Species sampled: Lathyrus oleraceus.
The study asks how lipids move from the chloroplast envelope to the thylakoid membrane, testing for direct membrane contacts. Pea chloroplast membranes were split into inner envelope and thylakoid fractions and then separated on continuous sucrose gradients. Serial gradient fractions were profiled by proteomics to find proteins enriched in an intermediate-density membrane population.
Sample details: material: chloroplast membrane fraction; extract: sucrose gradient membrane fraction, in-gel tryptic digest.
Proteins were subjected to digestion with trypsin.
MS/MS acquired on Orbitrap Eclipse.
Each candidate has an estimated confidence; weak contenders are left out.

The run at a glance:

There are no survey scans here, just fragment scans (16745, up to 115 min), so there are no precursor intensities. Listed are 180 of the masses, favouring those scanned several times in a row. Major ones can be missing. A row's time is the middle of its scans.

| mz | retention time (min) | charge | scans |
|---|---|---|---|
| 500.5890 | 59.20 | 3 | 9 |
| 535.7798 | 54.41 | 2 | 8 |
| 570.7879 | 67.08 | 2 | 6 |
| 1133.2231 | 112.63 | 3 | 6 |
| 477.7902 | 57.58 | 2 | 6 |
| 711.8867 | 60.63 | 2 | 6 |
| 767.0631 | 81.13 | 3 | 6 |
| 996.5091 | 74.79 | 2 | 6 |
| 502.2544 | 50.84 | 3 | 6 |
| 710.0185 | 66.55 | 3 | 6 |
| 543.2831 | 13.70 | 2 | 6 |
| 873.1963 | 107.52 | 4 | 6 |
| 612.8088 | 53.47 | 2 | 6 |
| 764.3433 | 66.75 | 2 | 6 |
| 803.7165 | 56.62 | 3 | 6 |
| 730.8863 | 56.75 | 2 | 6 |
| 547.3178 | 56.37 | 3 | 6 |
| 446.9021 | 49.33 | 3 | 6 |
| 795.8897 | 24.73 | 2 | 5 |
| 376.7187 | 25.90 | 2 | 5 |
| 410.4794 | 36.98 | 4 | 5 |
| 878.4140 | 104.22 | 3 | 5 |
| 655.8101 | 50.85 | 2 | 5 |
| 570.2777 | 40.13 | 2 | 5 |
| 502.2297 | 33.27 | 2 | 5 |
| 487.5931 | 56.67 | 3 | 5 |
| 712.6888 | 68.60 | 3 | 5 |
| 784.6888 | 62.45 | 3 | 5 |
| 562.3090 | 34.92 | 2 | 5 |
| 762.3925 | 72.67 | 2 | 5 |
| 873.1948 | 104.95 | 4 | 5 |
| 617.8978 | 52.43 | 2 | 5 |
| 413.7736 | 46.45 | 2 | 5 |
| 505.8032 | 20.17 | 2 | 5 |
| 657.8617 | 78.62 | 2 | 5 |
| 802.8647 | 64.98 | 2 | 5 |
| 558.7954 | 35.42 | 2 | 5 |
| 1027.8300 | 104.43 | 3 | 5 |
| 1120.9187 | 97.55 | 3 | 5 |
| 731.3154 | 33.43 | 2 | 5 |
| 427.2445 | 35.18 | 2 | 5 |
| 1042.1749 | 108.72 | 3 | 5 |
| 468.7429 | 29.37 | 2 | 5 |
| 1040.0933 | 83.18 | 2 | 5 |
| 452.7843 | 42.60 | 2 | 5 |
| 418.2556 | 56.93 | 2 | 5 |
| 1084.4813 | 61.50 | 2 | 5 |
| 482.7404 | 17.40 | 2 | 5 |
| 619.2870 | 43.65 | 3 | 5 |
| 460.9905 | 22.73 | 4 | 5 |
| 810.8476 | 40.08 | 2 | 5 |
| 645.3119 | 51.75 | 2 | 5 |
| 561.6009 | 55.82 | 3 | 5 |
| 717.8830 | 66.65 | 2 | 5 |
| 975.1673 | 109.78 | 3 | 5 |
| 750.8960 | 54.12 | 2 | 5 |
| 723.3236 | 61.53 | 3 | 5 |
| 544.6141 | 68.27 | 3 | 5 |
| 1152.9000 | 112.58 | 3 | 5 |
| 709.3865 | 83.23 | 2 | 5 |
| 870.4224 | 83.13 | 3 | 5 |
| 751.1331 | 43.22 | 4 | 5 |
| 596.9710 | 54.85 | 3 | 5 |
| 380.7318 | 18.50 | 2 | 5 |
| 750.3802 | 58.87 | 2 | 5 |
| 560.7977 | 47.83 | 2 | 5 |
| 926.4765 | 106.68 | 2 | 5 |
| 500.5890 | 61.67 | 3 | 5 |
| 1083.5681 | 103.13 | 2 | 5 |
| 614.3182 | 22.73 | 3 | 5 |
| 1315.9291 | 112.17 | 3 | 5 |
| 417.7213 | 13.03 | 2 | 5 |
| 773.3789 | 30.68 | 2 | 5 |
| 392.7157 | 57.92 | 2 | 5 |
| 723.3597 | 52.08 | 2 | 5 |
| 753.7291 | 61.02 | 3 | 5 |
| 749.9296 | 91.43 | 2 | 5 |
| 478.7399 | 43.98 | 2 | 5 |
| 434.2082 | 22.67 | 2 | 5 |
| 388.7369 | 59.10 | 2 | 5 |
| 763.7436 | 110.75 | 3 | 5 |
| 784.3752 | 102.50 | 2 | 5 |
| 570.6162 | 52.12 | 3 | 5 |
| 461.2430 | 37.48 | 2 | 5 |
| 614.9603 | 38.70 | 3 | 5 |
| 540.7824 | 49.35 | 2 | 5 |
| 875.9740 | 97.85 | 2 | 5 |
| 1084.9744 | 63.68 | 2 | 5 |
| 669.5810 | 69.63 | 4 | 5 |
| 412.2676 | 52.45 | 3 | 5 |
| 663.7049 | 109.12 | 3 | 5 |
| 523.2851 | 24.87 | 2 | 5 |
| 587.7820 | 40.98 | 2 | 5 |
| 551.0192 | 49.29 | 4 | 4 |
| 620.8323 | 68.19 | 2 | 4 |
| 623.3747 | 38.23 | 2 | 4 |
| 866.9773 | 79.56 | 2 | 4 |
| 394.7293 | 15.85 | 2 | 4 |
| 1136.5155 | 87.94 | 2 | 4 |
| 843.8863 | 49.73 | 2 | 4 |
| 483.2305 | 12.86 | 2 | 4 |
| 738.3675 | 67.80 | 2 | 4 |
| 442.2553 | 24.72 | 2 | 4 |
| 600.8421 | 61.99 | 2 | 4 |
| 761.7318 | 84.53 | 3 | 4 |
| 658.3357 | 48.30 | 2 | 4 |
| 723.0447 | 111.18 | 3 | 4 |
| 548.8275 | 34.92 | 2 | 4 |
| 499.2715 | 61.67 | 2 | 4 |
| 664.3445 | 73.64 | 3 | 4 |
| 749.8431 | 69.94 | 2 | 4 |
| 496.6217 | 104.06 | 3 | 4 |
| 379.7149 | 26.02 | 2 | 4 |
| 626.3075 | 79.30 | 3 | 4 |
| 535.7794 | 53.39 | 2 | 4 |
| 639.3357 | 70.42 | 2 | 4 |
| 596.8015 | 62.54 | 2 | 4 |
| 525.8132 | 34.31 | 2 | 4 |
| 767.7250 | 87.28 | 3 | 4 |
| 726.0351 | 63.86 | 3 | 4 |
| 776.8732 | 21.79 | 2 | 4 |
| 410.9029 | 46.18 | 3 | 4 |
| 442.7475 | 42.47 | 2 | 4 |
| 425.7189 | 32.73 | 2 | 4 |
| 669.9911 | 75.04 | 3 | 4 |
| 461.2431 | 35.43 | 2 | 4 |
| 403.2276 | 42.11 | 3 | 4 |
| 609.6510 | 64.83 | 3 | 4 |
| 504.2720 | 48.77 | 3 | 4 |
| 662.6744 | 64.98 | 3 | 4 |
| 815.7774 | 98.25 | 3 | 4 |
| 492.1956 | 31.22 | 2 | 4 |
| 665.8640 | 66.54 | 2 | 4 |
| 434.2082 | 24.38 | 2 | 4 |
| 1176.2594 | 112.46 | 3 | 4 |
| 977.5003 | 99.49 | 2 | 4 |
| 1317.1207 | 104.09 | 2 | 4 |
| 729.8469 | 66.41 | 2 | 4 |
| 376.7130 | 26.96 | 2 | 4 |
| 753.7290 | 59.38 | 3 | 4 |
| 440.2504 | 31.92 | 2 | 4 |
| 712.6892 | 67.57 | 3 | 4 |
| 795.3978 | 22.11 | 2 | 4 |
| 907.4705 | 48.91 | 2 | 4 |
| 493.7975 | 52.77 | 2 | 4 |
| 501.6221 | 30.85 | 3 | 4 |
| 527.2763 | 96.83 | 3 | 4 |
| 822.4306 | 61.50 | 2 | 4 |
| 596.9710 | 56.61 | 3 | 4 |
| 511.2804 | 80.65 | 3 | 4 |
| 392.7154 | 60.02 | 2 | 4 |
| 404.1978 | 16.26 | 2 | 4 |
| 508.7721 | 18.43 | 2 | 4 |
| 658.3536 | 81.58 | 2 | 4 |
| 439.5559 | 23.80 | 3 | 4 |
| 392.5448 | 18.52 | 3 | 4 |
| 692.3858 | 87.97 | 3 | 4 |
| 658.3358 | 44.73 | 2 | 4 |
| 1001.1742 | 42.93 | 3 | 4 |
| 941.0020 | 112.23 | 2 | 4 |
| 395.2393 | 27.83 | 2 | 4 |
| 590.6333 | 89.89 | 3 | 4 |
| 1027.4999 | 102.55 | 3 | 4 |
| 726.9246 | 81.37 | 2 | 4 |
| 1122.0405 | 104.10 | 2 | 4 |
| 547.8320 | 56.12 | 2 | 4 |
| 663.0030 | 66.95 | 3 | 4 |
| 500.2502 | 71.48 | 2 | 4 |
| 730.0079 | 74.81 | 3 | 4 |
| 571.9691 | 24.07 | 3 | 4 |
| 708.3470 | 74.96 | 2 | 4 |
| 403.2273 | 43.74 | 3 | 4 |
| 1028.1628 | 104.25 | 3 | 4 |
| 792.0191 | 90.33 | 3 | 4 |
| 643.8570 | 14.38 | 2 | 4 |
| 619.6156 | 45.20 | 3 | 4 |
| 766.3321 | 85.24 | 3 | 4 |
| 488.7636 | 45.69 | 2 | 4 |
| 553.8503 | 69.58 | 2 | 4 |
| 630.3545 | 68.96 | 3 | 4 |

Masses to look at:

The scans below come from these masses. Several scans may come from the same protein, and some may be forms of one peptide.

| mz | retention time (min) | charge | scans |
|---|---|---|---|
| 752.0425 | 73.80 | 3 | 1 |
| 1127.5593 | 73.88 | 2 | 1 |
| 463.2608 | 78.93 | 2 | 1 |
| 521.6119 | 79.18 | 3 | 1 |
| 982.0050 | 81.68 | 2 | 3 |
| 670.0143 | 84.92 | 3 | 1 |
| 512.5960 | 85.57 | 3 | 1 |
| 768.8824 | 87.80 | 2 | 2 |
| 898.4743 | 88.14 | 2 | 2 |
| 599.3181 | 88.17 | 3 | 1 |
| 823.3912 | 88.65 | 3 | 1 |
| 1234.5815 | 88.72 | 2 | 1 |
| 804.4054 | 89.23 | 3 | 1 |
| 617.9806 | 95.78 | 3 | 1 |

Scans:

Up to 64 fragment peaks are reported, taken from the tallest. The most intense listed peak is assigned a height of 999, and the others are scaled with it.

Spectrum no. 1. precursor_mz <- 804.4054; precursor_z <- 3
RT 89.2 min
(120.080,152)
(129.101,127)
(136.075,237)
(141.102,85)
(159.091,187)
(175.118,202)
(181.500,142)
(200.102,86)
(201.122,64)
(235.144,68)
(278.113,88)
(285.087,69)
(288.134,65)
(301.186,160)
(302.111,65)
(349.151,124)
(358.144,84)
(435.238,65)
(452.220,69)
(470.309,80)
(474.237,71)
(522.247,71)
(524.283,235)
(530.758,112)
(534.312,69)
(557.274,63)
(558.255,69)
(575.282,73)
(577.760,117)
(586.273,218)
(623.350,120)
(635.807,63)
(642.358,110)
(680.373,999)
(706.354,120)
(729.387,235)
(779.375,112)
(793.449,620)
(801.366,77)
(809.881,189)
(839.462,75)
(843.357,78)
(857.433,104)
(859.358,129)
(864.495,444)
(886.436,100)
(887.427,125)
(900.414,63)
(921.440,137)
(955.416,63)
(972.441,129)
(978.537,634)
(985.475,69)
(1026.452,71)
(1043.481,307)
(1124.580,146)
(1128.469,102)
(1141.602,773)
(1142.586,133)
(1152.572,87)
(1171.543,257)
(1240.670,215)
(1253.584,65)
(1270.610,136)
Fragment annotation: 175.118 -> y(1), 524.283 -> y(4), 623.350 -> y(5), 680.373 -> y(6), 864.495 -> y(8), 978.537 -> y(9), 1141.602 -> y(10), 1240.670 -> y(11), 302.111 -> b(2), 859.358 -> b(7), 972.441 -> b(8), 1043.481 -> b(9), 522.247 -> b(9)++, 1171.543 -> b(10), 586.273 -> b(10)++, 1270.610 -> b(11), 635.807 -> b(11)++, 809.881 -> b(14)++, 1124.580 -> y(10)-NH3, 955.416 -> b(8)-NH3, 1026.452 -> b(9)-NH3, 577.760 -> b(10)-NH3++, 1253.584 -> b(11)-NH3, 801.366 -> b(14)-NH3++, 200.102 -> internal-AQ, 278.113 -> internal-YN, 349.151 -> internal-YNA, 136.075 -> imm. Y, 159.091 -> imm. W
Best hit: WDGEKQDLAQVYNALGVSYVR, near certain

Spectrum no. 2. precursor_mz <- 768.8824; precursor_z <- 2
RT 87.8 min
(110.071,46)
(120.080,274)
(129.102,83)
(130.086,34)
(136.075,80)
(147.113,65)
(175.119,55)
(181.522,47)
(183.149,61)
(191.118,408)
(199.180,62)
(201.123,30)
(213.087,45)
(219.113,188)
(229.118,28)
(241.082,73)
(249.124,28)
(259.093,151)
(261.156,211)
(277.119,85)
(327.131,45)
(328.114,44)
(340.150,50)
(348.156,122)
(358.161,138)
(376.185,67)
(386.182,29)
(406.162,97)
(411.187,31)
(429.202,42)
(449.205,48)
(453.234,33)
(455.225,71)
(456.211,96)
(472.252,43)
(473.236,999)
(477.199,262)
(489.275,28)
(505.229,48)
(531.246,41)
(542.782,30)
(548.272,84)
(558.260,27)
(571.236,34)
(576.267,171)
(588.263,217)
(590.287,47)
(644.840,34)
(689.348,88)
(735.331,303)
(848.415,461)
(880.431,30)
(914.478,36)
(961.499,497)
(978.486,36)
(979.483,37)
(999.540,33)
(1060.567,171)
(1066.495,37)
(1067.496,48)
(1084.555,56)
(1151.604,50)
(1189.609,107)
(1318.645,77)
Fragment annotation: 147.113 -> y(1), 261.156 -> y(2), 376.185 -> y(3), 473.236 -> y(4), 588.263 -> y(5), 735.331 -> y(6), 848.415 -> y(7), 961.499 -> y(8), 1060.567 -> y(9), 1189.609 -> y(10), 1318.645 -> y(11), 219.113 -> b(2), 348.156 -> b(3), 477.199 -> b(4), 576.267 -> b(5), 689.348 -> b(6), 129.102 -> y(1)-H2O, 130.086 -> y(1)-NH3, 455.225 -> y(4)-H2O, 456.211 -> y(4)-NH3, 571.236 -> y(5)-NH3, 472.252 -> y(8)-H2O++, 558.260 -> b(5)-H2O, 191.118 -> a(2), 449.205 -> a(4), 548.272 -> a(5), 201.123 -> internal-EV-CO, 213.087 -> internal-DP, 229.118 -> internal-EV, 241.082 -> internal-EE-H2O, 249.124 -> internal-FE-CO, 259.093 -> internal-EE, 277.119 -> internal-FE, 327.131 -> internal-PN[Deamidated]N, 328.114 -> internal-DPN[Deamidated], 340.150 -> internal-EEV-H2O, 358.161 -> internal-EEV, 406.162 -> internal-FEE, 489.275 -> internal-ILFD, 505.229 -> internal-FEEV, 120.080 -> imm. F
Best hit: AFEEVILFDPN[Deamidated]NK, very likely or AFEEVILFDPNN[Deamidated]K, long shot
Positional isomers that this scan does not fully resolve.

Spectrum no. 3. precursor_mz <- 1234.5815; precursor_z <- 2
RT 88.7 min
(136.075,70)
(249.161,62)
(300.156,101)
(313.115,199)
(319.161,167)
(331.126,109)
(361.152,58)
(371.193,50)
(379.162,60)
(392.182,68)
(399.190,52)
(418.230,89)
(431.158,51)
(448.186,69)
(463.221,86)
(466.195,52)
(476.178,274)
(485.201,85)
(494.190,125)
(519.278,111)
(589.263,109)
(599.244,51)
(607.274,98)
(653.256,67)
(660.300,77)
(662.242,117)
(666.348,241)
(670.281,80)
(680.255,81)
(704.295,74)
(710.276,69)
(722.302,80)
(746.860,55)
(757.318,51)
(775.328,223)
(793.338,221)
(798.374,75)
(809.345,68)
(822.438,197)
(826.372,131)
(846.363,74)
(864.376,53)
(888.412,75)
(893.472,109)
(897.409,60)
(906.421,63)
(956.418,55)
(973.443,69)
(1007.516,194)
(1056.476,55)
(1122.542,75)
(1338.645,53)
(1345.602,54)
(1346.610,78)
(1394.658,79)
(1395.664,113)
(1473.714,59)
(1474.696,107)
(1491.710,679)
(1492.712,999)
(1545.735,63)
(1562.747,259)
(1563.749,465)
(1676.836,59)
Fragment annotation: 319.161 -> y(3), 418.230 -> y(4), 519.278 -> y(5), 666.348 -> y(6), 822.438 -> y(8), 893.472 -> y(9), 1007.516 -> y(10), 1122.542 -> y(11), 1394.658 -> y(15), 1491.710 -> y(16), 1562.747 -> y(17), 331.126 -> b(4), 494.190 -> b(5), 607.274 -> b(6), 722.302 -> b(7), 793.338 -> b(8), 906.421 -> b(9), 1474.696 -> y(16)-NH3, 313.115 -> b(4)-H2O, 476.178 -> b(5)-H2O, 589.263 -> b(6)-H2O, 704.295 -> b(7)-H2O, 775.328 -> b(8)-H2O, 888.412 -> b(9)-H2O, 466.195 -> a(5), 300.156 -> internal-IDA, 371.193 -> internal-DAIA, 379.162 -> internal-GGTY, 392.182 -> internal-YID, 463.221 -> internal-YIDA, 485.201 -> internal-PGGSAD, 136.075 -> imm. Y, 1395.664 -> y(15) M+1, 1492.712 -> y(16) M+1, 1563.749 -> y(17) M+1
Best hit: DGGTYIDAIAPGGSADNAGVFTVGDK, near certain

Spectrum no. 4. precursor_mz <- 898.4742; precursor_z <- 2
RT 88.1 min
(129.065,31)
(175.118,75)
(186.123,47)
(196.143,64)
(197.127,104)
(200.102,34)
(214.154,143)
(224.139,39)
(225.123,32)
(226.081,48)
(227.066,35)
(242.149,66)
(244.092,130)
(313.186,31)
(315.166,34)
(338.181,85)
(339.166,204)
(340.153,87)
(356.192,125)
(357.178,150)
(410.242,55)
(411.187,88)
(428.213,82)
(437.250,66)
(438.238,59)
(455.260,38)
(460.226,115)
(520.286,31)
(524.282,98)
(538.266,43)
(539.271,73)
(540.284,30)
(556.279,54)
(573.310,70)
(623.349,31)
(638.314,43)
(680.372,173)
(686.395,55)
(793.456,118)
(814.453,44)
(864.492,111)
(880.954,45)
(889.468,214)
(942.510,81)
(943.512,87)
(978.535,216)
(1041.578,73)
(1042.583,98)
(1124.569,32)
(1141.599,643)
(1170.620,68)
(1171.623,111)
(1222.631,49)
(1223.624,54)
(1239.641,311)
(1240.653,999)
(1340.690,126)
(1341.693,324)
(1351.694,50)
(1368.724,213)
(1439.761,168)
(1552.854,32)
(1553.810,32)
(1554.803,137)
Compared with scan 1, this peptide measures about 615.26 Da lighter. The peaks in common include that scan's y(1), y(4), y(5), y(6), y(8), y(9) and y(10). Moved by the same mass: that scan's b(7) to 244.092 (b(2) here), b(8) to 357.178 (b(3) here), b(9) to 428.213 (b(4) here).
Fragment annotation: 175.118 -> y(1), 437.250 -> y(3), 524.282 -> y(4), 623.349 -> y(5), 680.372 -> y(6), 793.456 -> y(7), 864.492 -> y(8), 978.535 -> y(9), 1141.599 -> y(10), 1368.724 -> y(12), 1439.761 -> y(13), 1552.854 -> y(14), 244.092 -> b(2), 357.178 -> b(3), 428.213 -> b(4), 1124.569 -> y(10)-NH3, 1351.694 -> y(12)-NH3, 226.081 -> b(2)-H2O, 227.066 -> b(2)-NH3, 339.166 -> b(3)-H2O, 340.153 -> b(3)-NH3, 411.187 -> b(4)-NH3, 538.266 -> b(5)-H2O, 638.314 -> b(6)-NH3, 889.468 -> precursor-H2O++, 200.102 -> internal-AQ, 242.149 -> internal-ALG, 313.186 -> internal-LAQ, 356.192 -> internal-NALG
Best hit: QDLAQVYNALGVSYVR, near certain

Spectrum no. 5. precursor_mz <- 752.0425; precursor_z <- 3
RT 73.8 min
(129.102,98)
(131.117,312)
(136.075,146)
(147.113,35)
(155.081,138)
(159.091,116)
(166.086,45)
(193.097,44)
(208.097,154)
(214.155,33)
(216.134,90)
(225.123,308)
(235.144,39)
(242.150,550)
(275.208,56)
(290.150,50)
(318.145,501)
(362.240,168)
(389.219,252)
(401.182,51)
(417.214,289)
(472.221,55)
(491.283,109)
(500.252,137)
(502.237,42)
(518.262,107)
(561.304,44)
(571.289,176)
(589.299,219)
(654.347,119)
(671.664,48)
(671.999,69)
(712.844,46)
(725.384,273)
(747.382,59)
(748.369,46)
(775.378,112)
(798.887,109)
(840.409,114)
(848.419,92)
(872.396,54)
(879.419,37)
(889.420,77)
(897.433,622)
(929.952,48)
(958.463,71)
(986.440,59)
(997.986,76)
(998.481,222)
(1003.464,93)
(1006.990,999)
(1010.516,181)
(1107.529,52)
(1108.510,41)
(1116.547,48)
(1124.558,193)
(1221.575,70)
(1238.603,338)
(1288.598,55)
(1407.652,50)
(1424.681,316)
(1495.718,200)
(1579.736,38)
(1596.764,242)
Fragment annotation: 147.113 -> y(1), 275.208 -> y(2), 362.240 -> y(3), 491.283 -> y(4), 654.347 -> y(5), 725.384 -> y(6), 840.409 -> y(7), 897.433 -> y(8), 1010.516 -> y(9), 1124.558 -> y(10), 1238.603 -> y(11), 1424.681 -> y(12), 712.844 -> y(12)++, 1495.718 -> y(13), 748.369 -> y(13)++, 1596.764 -> y(14), 798.887 -> y(14)++, 848.419 -> y(15)++, 929.952 -> y(16)++, 958.463 -> y(17)++, 1006.990 -> y(18)++, 671.664 -> y(18)+++, 242.150 -> b(2), 129.102 -> y(1)-H2O, 879.419 -> y(8)-H2O, 1107.529 -> y(10)-NH3, 1221.575 -> y(11)-NH3, 1407.652 -> y(12)-NH3, 1579.736 -> y(14)-NH3, 997.986 -> y(18)-H2O++, 998.481 -> y(18)-NH3++, 225.123 -> b(2)-NH3, 214.155 -> a(2), 155.081 -> internal-PG, 216.134 -> internal-SK, 318.145 -> internal-PGY, 417.214 -> internal-PGYV, 518.262 -> internal-PGYVT, 589.299 -> internal-PGYVTA, 136.075 -> imm. Y, 159.091 -> imm. W, 671.999 -> y(18)+++ M+1
Best hit: IQPGYVTAWNNLGDAYESKK, near certain

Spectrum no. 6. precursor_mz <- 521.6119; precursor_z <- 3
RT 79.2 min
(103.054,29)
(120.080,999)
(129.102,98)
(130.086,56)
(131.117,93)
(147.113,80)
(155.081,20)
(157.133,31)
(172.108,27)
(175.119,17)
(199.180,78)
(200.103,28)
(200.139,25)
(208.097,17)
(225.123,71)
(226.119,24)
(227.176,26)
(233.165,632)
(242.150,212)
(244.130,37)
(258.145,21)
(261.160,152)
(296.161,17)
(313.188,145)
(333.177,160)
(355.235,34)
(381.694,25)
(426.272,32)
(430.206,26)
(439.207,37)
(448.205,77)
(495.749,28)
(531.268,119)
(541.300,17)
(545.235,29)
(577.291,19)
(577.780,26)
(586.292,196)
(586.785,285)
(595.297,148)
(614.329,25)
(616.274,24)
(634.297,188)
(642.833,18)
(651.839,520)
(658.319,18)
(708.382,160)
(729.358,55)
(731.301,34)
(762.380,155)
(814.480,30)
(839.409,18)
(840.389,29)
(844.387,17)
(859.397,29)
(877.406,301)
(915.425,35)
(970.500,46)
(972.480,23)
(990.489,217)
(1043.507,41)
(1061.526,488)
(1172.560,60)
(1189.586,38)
Fragment annotation: 147.113 -> y(1), 333.177 -> y(3), 448.205 -> y(4), 762.380 -> y(6), 381.694 -> y(6)++, 877.406 -> y(7), 439.207 -> y(7)++, 990.489 -> y(8), 495.749 -> y(8)++, 1061.526 -> y(9), 531.268 -> y(9)++, 1189.586 -> y(10), 595.297 -> y(10)++, 651.839 -> y(11)++, 708.382 -> y(12)++, 261.160 -> b(2), 129.102 -> y(1)-H2O, 130.086 -> y(1)-NH3, 258.145 -> y(2)-H2O, 616.274 -> y(5)-H2O, 859.397 -> y(7)-H2O, 430.206 -> y(7)-H2O++, 972.480 -> y(8)-H2O, 1172.560 -> y(10)-NH3, 586.292 -> y(10)-H2O++, 586.785 -> y(10)-NH3++, 642.833 -> y(11)-H2O++, 233.165 -> a(2), 172.108 -> internal-QA-CO, 199.180 -> internal-LL-CO, 200.103 -> internal-QA, 227.176 -> internal-LL, 242.150 -> internal-LQ, 244.130 -> internal-DK, 313.188 -> internal-LQA, 355.235 -> internal-LLQ, 426.272 -> internal-LLQA, 545.235 -> internal-DKWD, 120.080 -> imm. F
Best hit: FLLQAIDKWDGEK, near certain

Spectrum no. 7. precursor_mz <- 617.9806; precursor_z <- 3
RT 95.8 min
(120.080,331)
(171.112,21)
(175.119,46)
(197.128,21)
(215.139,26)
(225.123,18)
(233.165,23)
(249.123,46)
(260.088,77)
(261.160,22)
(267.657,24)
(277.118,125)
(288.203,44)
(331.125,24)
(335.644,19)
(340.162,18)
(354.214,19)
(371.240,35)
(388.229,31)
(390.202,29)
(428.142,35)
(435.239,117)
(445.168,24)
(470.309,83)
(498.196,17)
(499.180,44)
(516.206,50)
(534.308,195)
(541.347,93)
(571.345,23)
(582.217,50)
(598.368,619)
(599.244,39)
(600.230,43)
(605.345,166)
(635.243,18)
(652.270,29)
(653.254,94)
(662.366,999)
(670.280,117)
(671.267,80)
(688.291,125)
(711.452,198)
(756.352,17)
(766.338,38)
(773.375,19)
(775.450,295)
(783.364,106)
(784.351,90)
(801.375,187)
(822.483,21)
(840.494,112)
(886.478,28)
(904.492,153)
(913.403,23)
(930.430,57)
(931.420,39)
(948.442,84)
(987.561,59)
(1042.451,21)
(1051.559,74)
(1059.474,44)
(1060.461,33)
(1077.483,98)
Fragment annotation: 175.119 -> y(1), 288.203 -> y(2), 435.239 -> y(3), 534.308 -> y(4), 267.657 -> y(4)++, 605.345 -> y(5), 662.366 -> y(6), 775.450 -> y(7), 388.229 -> y(7)++, 904.492 -> y(8), 1051.559 -> y(9), 260.088 -> b(3), 331.125 -> b(4), 445.168 -> b(5), 516.206 -> b(6), 688.291 -> b(8), 801.375 -> b(9), 948.442 -> b(10), 1077.483 -> b(11), 371.240 -> y(3)-CH4SO, 470.309 -> y(4)-CH4SO, 541.347 -> y(5)-CH4SO, 598.368 -> y(6)-CH4SO, 711.452 -> y(7)-CH4SO, 840.494 -> y(8)-CH4SO, 886.478 -> y(8)-H2O, 987.561 -> y(9)-CH4SO, 428.142 -> b(5)-NH3, 498.196 -> b(6)-H2O, 499.180 -> b(6)-NH3, 599.244 -> b(7)-H2O, 600.230 -> b(7)-NH3, 670.280 -> b(8)-H2O, 671.267 -> b(8)-NH3, 783.364 -> b(9)-H2O, 784.351 -> b(9)-NH3, 930.430 -> b(10)-H2O, 931.420 -> b(10)-NH3, 1059.474 -> b(11)-H2O, 1060.461 -> b(11)-NH3, 773.375 -> a(9), 171.112 -> internal-LG, 233.165 -> internal-LF-CO, 249.123 -> internal-FE-CO, 261.160 -> internal-LF, 277.118 -> internal-FE, 390.202 -> internal-LFE, 120.080 -> imm. F
Best hit: SGDANATALFELGAVM[Oxidation]LR, near certain

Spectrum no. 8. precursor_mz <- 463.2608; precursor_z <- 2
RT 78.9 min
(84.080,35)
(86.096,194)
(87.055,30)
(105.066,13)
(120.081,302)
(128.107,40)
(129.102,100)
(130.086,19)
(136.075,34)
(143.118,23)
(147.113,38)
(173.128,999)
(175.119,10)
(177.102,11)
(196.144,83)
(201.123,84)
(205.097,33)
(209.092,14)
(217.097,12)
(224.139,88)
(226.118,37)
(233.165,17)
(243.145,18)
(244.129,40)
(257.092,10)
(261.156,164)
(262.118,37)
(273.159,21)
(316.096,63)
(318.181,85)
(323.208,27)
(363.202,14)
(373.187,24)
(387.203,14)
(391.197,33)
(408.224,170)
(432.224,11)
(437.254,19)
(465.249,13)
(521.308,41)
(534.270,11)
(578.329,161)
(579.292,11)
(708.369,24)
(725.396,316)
Fragment annotation: 147.113 -> y(1), 261.156 -> y(2), 408.224 -> y(3), 521.308 -> y(4), 578.329 -> y(5), 725.396 -> y(6), 363.202 -> y(6)++, 201.123 -> b(2), 129.102 -> y(1)-H2O, 130.086 -> y(1)-NH3, 243.145 -> y(2)-H2O, 244.129 -> y(2)-NH3, 391.197 -> y(3)-NH3, 708.369 -> y(6)-NH3, 387.203 -> b(4)-H2O, 173.128 -> a(2), 177.102 -> internal-FG-CO, 205.097 -> internal-FG, 262.118 -> internal-FN, 318.181 -> internal-IFG, 432.224 -> internal-GIFN, 465.249 -> internal-FGIF, 84.080 -> imm. K-NH3, 86.096 -> imm. L/I, 87.055 -> imm. N, 120.081 -> imm. F
Best hit: SIFGIFNK, near certain

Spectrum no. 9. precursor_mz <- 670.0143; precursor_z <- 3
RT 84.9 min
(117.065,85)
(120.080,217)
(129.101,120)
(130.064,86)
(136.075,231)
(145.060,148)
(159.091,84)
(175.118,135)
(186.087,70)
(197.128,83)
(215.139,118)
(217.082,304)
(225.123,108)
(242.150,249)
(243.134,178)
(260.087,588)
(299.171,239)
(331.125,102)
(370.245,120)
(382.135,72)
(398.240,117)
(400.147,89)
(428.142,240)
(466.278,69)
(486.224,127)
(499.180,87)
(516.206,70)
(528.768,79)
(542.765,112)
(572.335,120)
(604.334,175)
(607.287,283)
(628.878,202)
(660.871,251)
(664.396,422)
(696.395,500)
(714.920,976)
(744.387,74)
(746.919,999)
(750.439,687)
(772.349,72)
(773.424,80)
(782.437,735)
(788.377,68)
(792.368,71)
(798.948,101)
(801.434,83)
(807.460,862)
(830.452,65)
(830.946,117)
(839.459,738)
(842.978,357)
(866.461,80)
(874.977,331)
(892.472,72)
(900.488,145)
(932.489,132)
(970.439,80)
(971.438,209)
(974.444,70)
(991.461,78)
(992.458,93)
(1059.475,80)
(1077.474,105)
Relative to scan 7, the neutral mass is about 156.10 Da heavier. Recurring here: that scan's b(3), b(4), b(6), b(11) and y(1). Moved by the same mass, divided by the ion's charge: scan 7's y(7)++ to 466.278 (y(8)++ here).
Fragment annotation: 175.118 -> y(1), 466.278 -> y(8)++, 604.334 -> y(10)++, 660.871 -> y(11)++, 696.395 -> y(12)++, 746.919 -> y(13)++, 782.437 -> y(14)++, 839.459 -> y(15)++, 874.977 -> y(16)++, 932.489 -> y(17)++, 145.060 -> b(2), 260.087 -> b(3), 331.125 -> b(4), 516.206 -> b(6), 1077.474 -> b(11), 801.434 -> y(7)-NH3, 572.335 -> y(10)-CH4SO++, 628.878 -> y(11)-CH4SO++, 664.396 -> y(12)-CH4SO++, 714.920 -> y(13)-CH4SO++, 750.439 -> y(14)-CH4SO++, 773.424 -> y(14)-H2O++, 807.460 -> y(15)-CH4SO++, 830.452 -> y(15)-H2O++, 830.946 -> y(15)-NH3++, 842.978 -> y(16)-CH4SO++, 866.461 -> y(16)-NH3++, 900.488 -> y(17)-CH4SO++, 428.142 -> b(5)-NH3, 499.180 -> b(6)-NH3, 1059.475 -> b(11)-H2O, 117.065 -> a(2), 186.087 -> internal-AN, 215.139 -> internal-EL-CO, 225.123 -> internal-EL-H2O, 242.150 -> internal-LGA, 243.134 -> internal-EL, 120.080 -> imm. F
Best hit: SGDANATALFELGAVM[Oxidation]LRR, near certain

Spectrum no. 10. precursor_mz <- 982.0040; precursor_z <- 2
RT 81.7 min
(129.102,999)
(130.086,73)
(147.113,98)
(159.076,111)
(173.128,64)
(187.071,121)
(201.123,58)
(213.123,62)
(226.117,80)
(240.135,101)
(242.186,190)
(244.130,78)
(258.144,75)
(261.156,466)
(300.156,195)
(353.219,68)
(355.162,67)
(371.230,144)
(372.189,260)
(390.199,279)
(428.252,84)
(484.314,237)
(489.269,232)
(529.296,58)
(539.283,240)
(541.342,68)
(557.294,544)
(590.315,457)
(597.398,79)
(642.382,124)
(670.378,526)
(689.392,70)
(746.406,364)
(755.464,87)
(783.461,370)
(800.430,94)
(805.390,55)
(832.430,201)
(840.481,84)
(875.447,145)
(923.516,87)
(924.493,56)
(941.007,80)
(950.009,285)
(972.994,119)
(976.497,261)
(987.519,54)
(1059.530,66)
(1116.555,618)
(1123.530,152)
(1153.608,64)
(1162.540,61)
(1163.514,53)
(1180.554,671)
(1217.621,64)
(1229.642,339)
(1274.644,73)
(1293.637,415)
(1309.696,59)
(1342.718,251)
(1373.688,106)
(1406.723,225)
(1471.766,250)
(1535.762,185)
Fragment annotation: 147.113 -> y(1), 261.156 -> y(2), 390.199 -> y(3), 489.269 -> y(4), 590.315 -> y(5), 746.406 -> y(7), 875.447 -> y(8), 976.497 -> y(9), 1123.530 -> y(10), 1180.554 -> y(11), 1293.637 -> y(12), 1406.723 -> y(13), 1535.762 -> y(14), 832.430 -> y(15)++, 924.493 -> y(17)++, 187.071 -> b(2), 300.156 -> b(3), 428.252 -> b(4), 557.294 -> b(5), 670.378 -> b(6), 783.461 -> b(7), 840.481 -> b(8), 987.519 -> b(9), 1373.688 -> b(13), 129.102 -> y(1)-H2O, 130.086 -> y(1)-NH3, 244.130 -> y(2)-NH3, 372.189 -> y(3)-H2O, 1059.530 -> y(10)-CH4SO, 1116.555 -> y(11)-CH4SO, 1162.540 -> y(11)-H2O, 1229.642 -> y(12)-CH4SO, 1342.718 -> y(13)-CH4SO, 1471.766 -> y(14)-CH4SO, 800.430 -> y(15)-CH4SO++, 539.283 -> b(5)-H2O, 923.516 -> b(9)-CH4SO, 1153.608 -> b(11)-CH4SO, 1309.696 -> b(13)-CH4SO, 159.076 -> a(2), 529.296 -> a(5), 642.382 -> a(6), 755.464 -> a(7), 950.009 -> precursor-CH4SO++, 972.994 -> precursor-H2O++, 173.128 -> internal-VT-CO, 201.123 -> internal-VT, 240.135 -> internal-KE-H2O, 242.186 -> internal-LK, 258.144 -> internal-KE, 353.219 -> internal-LKE-H2O, 371.230 -> internal-LKE, 484.314 -> internal-LKEL
Best hit: DALKELLGM[Oxidation]TEGVTVENK, near certain

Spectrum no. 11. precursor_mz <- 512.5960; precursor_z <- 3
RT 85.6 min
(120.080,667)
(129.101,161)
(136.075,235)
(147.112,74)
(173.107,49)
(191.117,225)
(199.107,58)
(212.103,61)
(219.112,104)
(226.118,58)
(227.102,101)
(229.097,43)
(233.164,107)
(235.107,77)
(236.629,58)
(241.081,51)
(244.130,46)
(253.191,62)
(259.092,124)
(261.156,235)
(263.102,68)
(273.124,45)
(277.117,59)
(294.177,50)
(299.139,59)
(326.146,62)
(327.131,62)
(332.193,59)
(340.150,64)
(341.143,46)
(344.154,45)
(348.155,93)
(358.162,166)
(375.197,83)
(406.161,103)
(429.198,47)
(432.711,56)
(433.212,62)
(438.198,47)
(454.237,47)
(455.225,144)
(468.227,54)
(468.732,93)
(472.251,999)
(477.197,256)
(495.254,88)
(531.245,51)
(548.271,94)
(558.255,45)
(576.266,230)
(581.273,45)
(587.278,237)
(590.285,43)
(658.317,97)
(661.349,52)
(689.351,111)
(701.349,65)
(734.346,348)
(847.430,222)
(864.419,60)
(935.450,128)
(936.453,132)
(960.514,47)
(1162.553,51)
Compared with scan 2, the neutral mass is about 0.98 Da lighter. The peaks in common include scan 2's b(2), b(3), b(4), b(5), b(6), y(1) and y(2). Shifted by that mass: scan 2's y(3) to 375.197, y(4) to 472.251, y(5) to 587.278, y(6) to 734.346, y(7) to 847.430.
Fragment annotation: 147.112 -> y(1), 261.156 -> y(2), 375.197 -> y(3), 472.251 -> y(4), 236.629 -> y(4)++, 587.278 -> y(5), 734.346 -> y(6), 847.430 -> y(7), 960.514 -> y(8), 219.112 -> b(2), 348.155 -> b(3), 477.197 -> b(4), 576.266 -> b(5), 689.351 -> b(6), 129.101 -> y(1)-H2O, 244.130 -> y(2)-NH3, 454.237 -> y(4)-H2O, 455.225 -> y(4)-NH3, 558.255 -> b(5)-H2O, 191.117 -> a(2), 548.271 -> a(5), 212.103 -> internal-PN, 235.107 -> internal-FD-CO, 241.081 -> internal-EE-H2O, 259.092 -> internal-EE, 263.102 -> internal-FD, 277.117 -> internal-FE, 326.146 -> internal-PNN, 327.131 -> internal-DPN, 340.150 -> internal-EEV-H2O, 358.162 -> internal-EEV, 406.161 -> internal-FEE, 120.080 -> imm. F
Best hit: AFEEVILFDPNNK, near certain

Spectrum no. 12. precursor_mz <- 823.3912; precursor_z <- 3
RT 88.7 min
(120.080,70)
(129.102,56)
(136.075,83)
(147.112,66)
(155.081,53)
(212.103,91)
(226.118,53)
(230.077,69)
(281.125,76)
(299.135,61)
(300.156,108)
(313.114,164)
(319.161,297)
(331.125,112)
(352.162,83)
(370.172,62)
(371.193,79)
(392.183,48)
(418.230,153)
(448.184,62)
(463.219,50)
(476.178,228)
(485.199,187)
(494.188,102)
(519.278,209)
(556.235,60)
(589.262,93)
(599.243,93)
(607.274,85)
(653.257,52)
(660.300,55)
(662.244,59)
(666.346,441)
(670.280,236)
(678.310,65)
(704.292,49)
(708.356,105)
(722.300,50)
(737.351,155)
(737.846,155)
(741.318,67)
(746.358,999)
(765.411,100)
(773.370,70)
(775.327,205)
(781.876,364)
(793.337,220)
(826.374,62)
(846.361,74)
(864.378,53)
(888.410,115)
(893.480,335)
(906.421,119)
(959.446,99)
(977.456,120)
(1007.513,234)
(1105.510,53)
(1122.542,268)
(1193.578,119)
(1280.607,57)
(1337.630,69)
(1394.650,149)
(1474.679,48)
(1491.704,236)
Same neutral mass as scan 3, at another charge and at about the same time. Shared peaks include that scan's y(4), y(5), y(6), y(9), y(10), y(11), y(15) and y(16).
Fragment annotation: 147.112 -> y(1), 319.161 -> y(3), 418.230 -> y(4), 519.278 -> y(5), 666.346 -> y(6), 765.411 -> y(7), 893.480 -> y(9), 1007.513 -> y(10), 1122.542 -> y(11), 1193.578 -> y(12), 1280.607 -> y(13), 1337.630 -> y(14), 1394.650 -> y(15), 1491.704 -> y(16), 746.358 -> y(16)++, 781.876 -> y(17)++, 230.077 -> b(3), 331.125 -> b(4), 494.188 -> b(5), 607.274 -> b(6), 722.300 -> b(7), 793.337 -> b(8), 906.421 -> b(9), 977.456 -> b(10), 129.102 -> y(1)-H2O, 1105.510 -> y(11)-NH3, 1474.679 -> y(16)-NH3, 737.351 -> y(16)-H2O++, 737.846 -> y(16)-NH3++, 773.370 -> y(17)-NH3++, 313.114 -> b(4)-H2O, 476.178 -> b(5)-H2O, 589.262 -> b(6)-H2O, 704.292 -> b(7)-H2O, 775.327 -> b(8)-H2O, 888.410 -> b(9)-H2O, 959.446 -> b(10)-H2O, 155.081 -> internal-PG, 212.103 -> internal-PGG, 226.118 -> internal-APG, 299.135 -> internal-PGGS, 300.156 -> internal-IDA, 370.172 -> internal-PGGSA, 371.193 -> internal-DAIA, 392.183 -> internal-YID, 463.219 -> internal-YIDA, 485.199 -> internal-PGGSAD, 120.080 -> imm. F, 136.075 -> imm. Y
Best hit: DGGTYIDAIAPGGSADNAGVFTVGDK, near certain

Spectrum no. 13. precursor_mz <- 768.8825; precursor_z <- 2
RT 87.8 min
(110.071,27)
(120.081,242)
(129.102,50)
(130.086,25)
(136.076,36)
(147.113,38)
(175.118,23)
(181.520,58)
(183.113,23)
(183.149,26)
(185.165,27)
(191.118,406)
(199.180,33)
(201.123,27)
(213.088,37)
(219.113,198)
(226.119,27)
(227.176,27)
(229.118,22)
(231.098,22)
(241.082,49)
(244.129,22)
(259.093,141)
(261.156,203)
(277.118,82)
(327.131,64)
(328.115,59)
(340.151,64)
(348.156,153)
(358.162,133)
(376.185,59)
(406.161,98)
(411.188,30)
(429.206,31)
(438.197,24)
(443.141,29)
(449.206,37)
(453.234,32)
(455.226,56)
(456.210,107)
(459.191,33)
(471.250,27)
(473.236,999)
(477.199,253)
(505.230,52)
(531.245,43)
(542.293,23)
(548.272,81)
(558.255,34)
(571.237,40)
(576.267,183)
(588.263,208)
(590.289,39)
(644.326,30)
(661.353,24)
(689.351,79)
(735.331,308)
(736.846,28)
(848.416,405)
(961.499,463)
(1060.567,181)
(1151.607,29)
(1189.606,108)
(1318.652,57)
Same precursor as scan 2 and at about the same time. Shared peaks include that scan's y(4), y(5), y(6), y(7), y(8), y(9), y(10) and y(11).
Fragment annotation: 147.113 -> y(1), 261.156 -> y(2), 376.185 -> y(3), 473.236 -> y(4), 588.263 -> y(5), 735.331 -> y(6), 848.416 -> y(7), 961.499 -> y(8), 1060.567 -> y(9), 1189.606 -> y(10), 1318.652 -> y(11), 219.113 -> b(2), 348.156 -> b(3), 477.199 -> b(4), 576.267 -> b(5), 689.351 -> b(6), 129.102 -> y(1)-H2O, 130.086 -> y(1)-NH3, 244.129 -> y(2)-NH3, 455.226 -> y(4)-H2O, 456.210 -> y(4)-NH3, 571.237 -> y(5)-NH3, 459.191 -> b(4)-H2O, 558.255 -> b(5)-H2O, 191.118 -> a(2), 449.206 -> a(4), 548.272 -> a(5), 661.353 -> a(6), 199.180 -> internal-IL-CO, 201.123 -> internal-EV-CO, 213.088 -> internal-DP, 227.176 -> internal-IL, 229.118 -> internal-EV, 231.098 -> internal-EE-CO, 241.082 -> internal-EE-H2O, 259.093 -> internal-EE, 277.118 -> internal-FE, 327.131 -> internal-PN[Deamidated]N, 328.115 -> internal-DPN[Deamidated], 340.151 -> internal-EEV-H2O, 358.162 -> internal-EEV, 406.161 -> internal-FEE, 505.230 -> internal-FEEV, 120.081 -> imm. F
Best hit: AFEEVILFDPN[Deamidated]NK, very likely

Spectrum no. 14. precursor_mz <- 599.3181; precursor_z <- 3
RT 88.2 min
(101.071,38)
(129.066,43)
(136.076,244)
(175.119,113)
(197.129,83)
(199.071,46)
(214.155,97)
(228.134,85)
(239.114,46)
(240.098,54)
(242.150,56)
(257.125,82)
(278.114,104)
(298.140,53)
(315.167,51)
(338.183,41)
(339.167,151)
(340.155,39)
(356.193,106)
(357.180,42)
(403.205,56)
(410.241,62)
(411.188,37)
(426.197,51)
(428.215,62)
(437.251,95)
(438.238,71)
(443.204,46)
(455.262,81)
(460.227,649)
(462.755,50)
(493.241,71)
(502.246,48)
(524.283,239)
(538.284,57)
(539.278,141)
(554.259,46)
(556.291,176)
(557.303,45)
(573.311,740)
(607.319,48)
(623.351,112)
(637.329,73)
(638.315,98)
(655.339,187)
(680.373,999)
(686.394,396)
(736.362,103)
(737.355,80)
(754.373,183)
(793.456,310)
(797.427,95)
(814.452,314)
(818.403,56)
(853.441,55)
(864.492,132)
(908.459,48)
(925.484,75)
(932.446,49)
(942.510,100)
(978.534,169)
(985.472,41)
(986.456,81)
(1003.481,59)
Same neutral mass as scan 4, in a different charge state and at about the same time. Recurring here: scan 4's y(1), y(3), y(4), y(5), y(6), y(7), y(8) and y(9).
Fragment annotation: 175.119 -> y(1), 437.251 -> y(3), 524.283 -> y(4), 623.351 -> y(5), 680.373 -> y(6), 793.456 -> y(7), 864.492 -> y(8), 978.534 -> y(9), 357.180 -> b(3), 428.215 -> b(4), 655.339 -> b(6), 818.403 -> b(7), 932.446 -> b(8), 1003.481 -> b(9), 339.167 -> b(3)-H2O, 411.188 -> b(4)-NH3, 637.329 -> b(6)-H2O, 638.315 -> b(6)-NH3, 985.472 -> b(9)-H2O, 986.456 -> b(9)-NH3, 101.071 -> a(1), 228.134 -> internal-QV, 242.150 -> internal-ALG, 278.114 -> internal-YN, 356.193 -> internal-NALG, 136.076 -> imm. Y
Best hit: QDLAQVYNALGVSYVR, near certain

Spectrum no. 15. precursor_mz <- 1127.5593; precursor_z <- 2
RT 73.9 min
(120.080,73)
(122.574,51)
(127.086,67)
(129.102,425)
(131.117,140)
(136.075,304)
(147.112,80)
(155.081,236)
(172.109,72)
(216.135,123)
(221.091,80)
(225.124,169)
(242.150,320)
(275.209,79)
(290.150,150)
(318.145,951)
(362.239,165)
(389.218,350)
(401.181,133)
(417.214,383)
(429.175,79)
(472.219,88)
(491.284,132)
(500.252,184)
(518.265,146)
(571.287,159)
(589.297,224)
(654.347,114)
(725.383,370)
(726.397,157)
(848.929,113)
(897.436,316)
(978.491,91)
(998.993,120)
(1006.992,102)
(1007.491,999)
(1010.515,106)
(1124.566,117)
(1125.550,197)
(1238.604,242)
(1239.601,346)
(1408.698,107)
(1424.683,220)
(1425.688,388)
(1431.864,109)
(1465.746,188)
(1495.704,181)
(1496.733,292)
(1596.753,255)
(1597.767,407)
The same neutral mass as scan 5, at another charge and at about the same time. The peaks in common include scan 5's y(8), y(9), y(10), y(11), y(12), y(13), y(14) and y(18)++.
Fragment annotation: 147.112 -> y(1), 275.209 -> y(2), 362.239 -> y(3), 491.284 -> y(4), 654.347 -> y(5), 725.383 -> y(6), 897.436 -> y(8), 1010.515 -> y(9), 1124.566 -> y(10), 1238.604 -> y(11), 1424.683 -> y(12), 1495.704 -> y(13), 1596.753 -> y(14), 1006.992 -> y(18)++, 242.150 -> b(2), 129.102 -> y(1)-H2O, 225.124 -> b(2)-NH3, 318.145 -> internal-PGY, 417.214 -> internal-PGYV, 518.265 -> internal-PGYVT, 589.297 -> internal-PGYVTA, 136.075 -> imm. Y, 1239.601 -> y(11) M+1, 1597.767 -> y(14) M+1
Best hit: IQPGYVTAWNNLGDAYESKK, near certain

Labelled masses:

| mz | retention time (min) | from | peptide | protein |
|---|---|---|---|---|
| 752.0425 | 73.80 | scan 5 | IQPGYVTAWNNLGDAYESKK | Tetratricopeptide repeat domain-containing protein pyg7 (A0A9D5A6Y0) |
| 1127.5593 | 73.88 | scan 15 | IQPGYVTAWNNLGDAYESKK | Tetratricopeptide repeat domain-containing protein pyg7 (A0A9D5A6Y0) |
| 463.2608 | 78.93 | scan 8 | SIFGIFNK | Uroporphyrin-III C-methyltransferase (A0A9D4VL64) |
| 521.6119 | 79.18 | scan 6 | FLLQAIDKWDGEK | Tetratricopeptide repeat domain-containing protein pyg7 (A0A9D5A6Y0) |
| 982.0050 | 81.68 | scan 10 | DALKELLGM[Oxidation]TEGVTVENK | Tetratricopeptide repeat domain-containing protein pyg7 (A0A9D5A6Y0) |
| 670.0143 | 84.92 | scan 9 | SGDANATALFELGAVM[Oxidation]LRR | Tetratricopeptide repeat domain-containing protein pyg7 (A0A9D5A6Y0) |
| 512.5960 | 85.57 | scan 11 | AFEEVILFDPNNK | Tetratricopeptide repeat domain-containing protein pyg7 (A0A9D5A6Y0) |
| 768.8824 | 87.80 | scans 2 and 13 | AFEEVILFDPN[Deamidated]NK | Tetratricopeptide repeat domain-containing protein pyg7 (A0A9D5A6Y0) |
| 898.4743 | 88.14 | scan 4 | QDLAQVYNALGVSYVR | Tetratricopeptide repeat domain-containing protein pyg7 (A0A9D5A6Y0) |
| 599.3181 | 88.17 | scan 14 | QDLAQVYNALGVSYVR | Tetratricopeptide repeat domain-containing protein pyg7 (A0A9D5A6Y0) |
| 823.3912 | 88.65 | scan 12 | DGGTYIDAIAPGGSADNAGVFTVGDK | Uroporphyrin-III C-methyltransferase (A0A9D4VL64) |
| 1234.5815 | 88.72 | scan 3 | DGGTYIDAIAPGGSADNAGVFTVGDK | Uroporphyrin-III C-methyltransferase (A0A9D4VL64) |
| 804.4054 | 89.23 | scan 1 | WDGEKQDLAQVYNALGVSYVR | Tetratricopeptide repeat domain-containing protein pyg7 (A0A9D5A6Y0) |
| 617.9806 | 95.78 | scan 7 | SGDANATALFELGAVM[Oxidation]LR | Tetratricopeptide repeat domain-containing protein pyg7 (A0A9D5A6Y0) |

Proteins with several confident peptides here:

- Scans 1, 2, 4, 5, 6, 7, 9, 10, 11, 13, 14 and 15: 8 peptides of Tetratricopeptide repeat domain-containing protein pyg7 (KIW84_065046, A0A9D5A6Y0). These scans cover residues 184-202, 211-239, 256-275, 283-295 and 302-319 of its 319 residues.
- Scans 3, 8 and 12: 2 peptides of Uroporphyrin-III C-methyltransferase (KIW84_071672, A0A9D4VL64). These scans cover residues 143-168 and 365-372 of its 373 residues.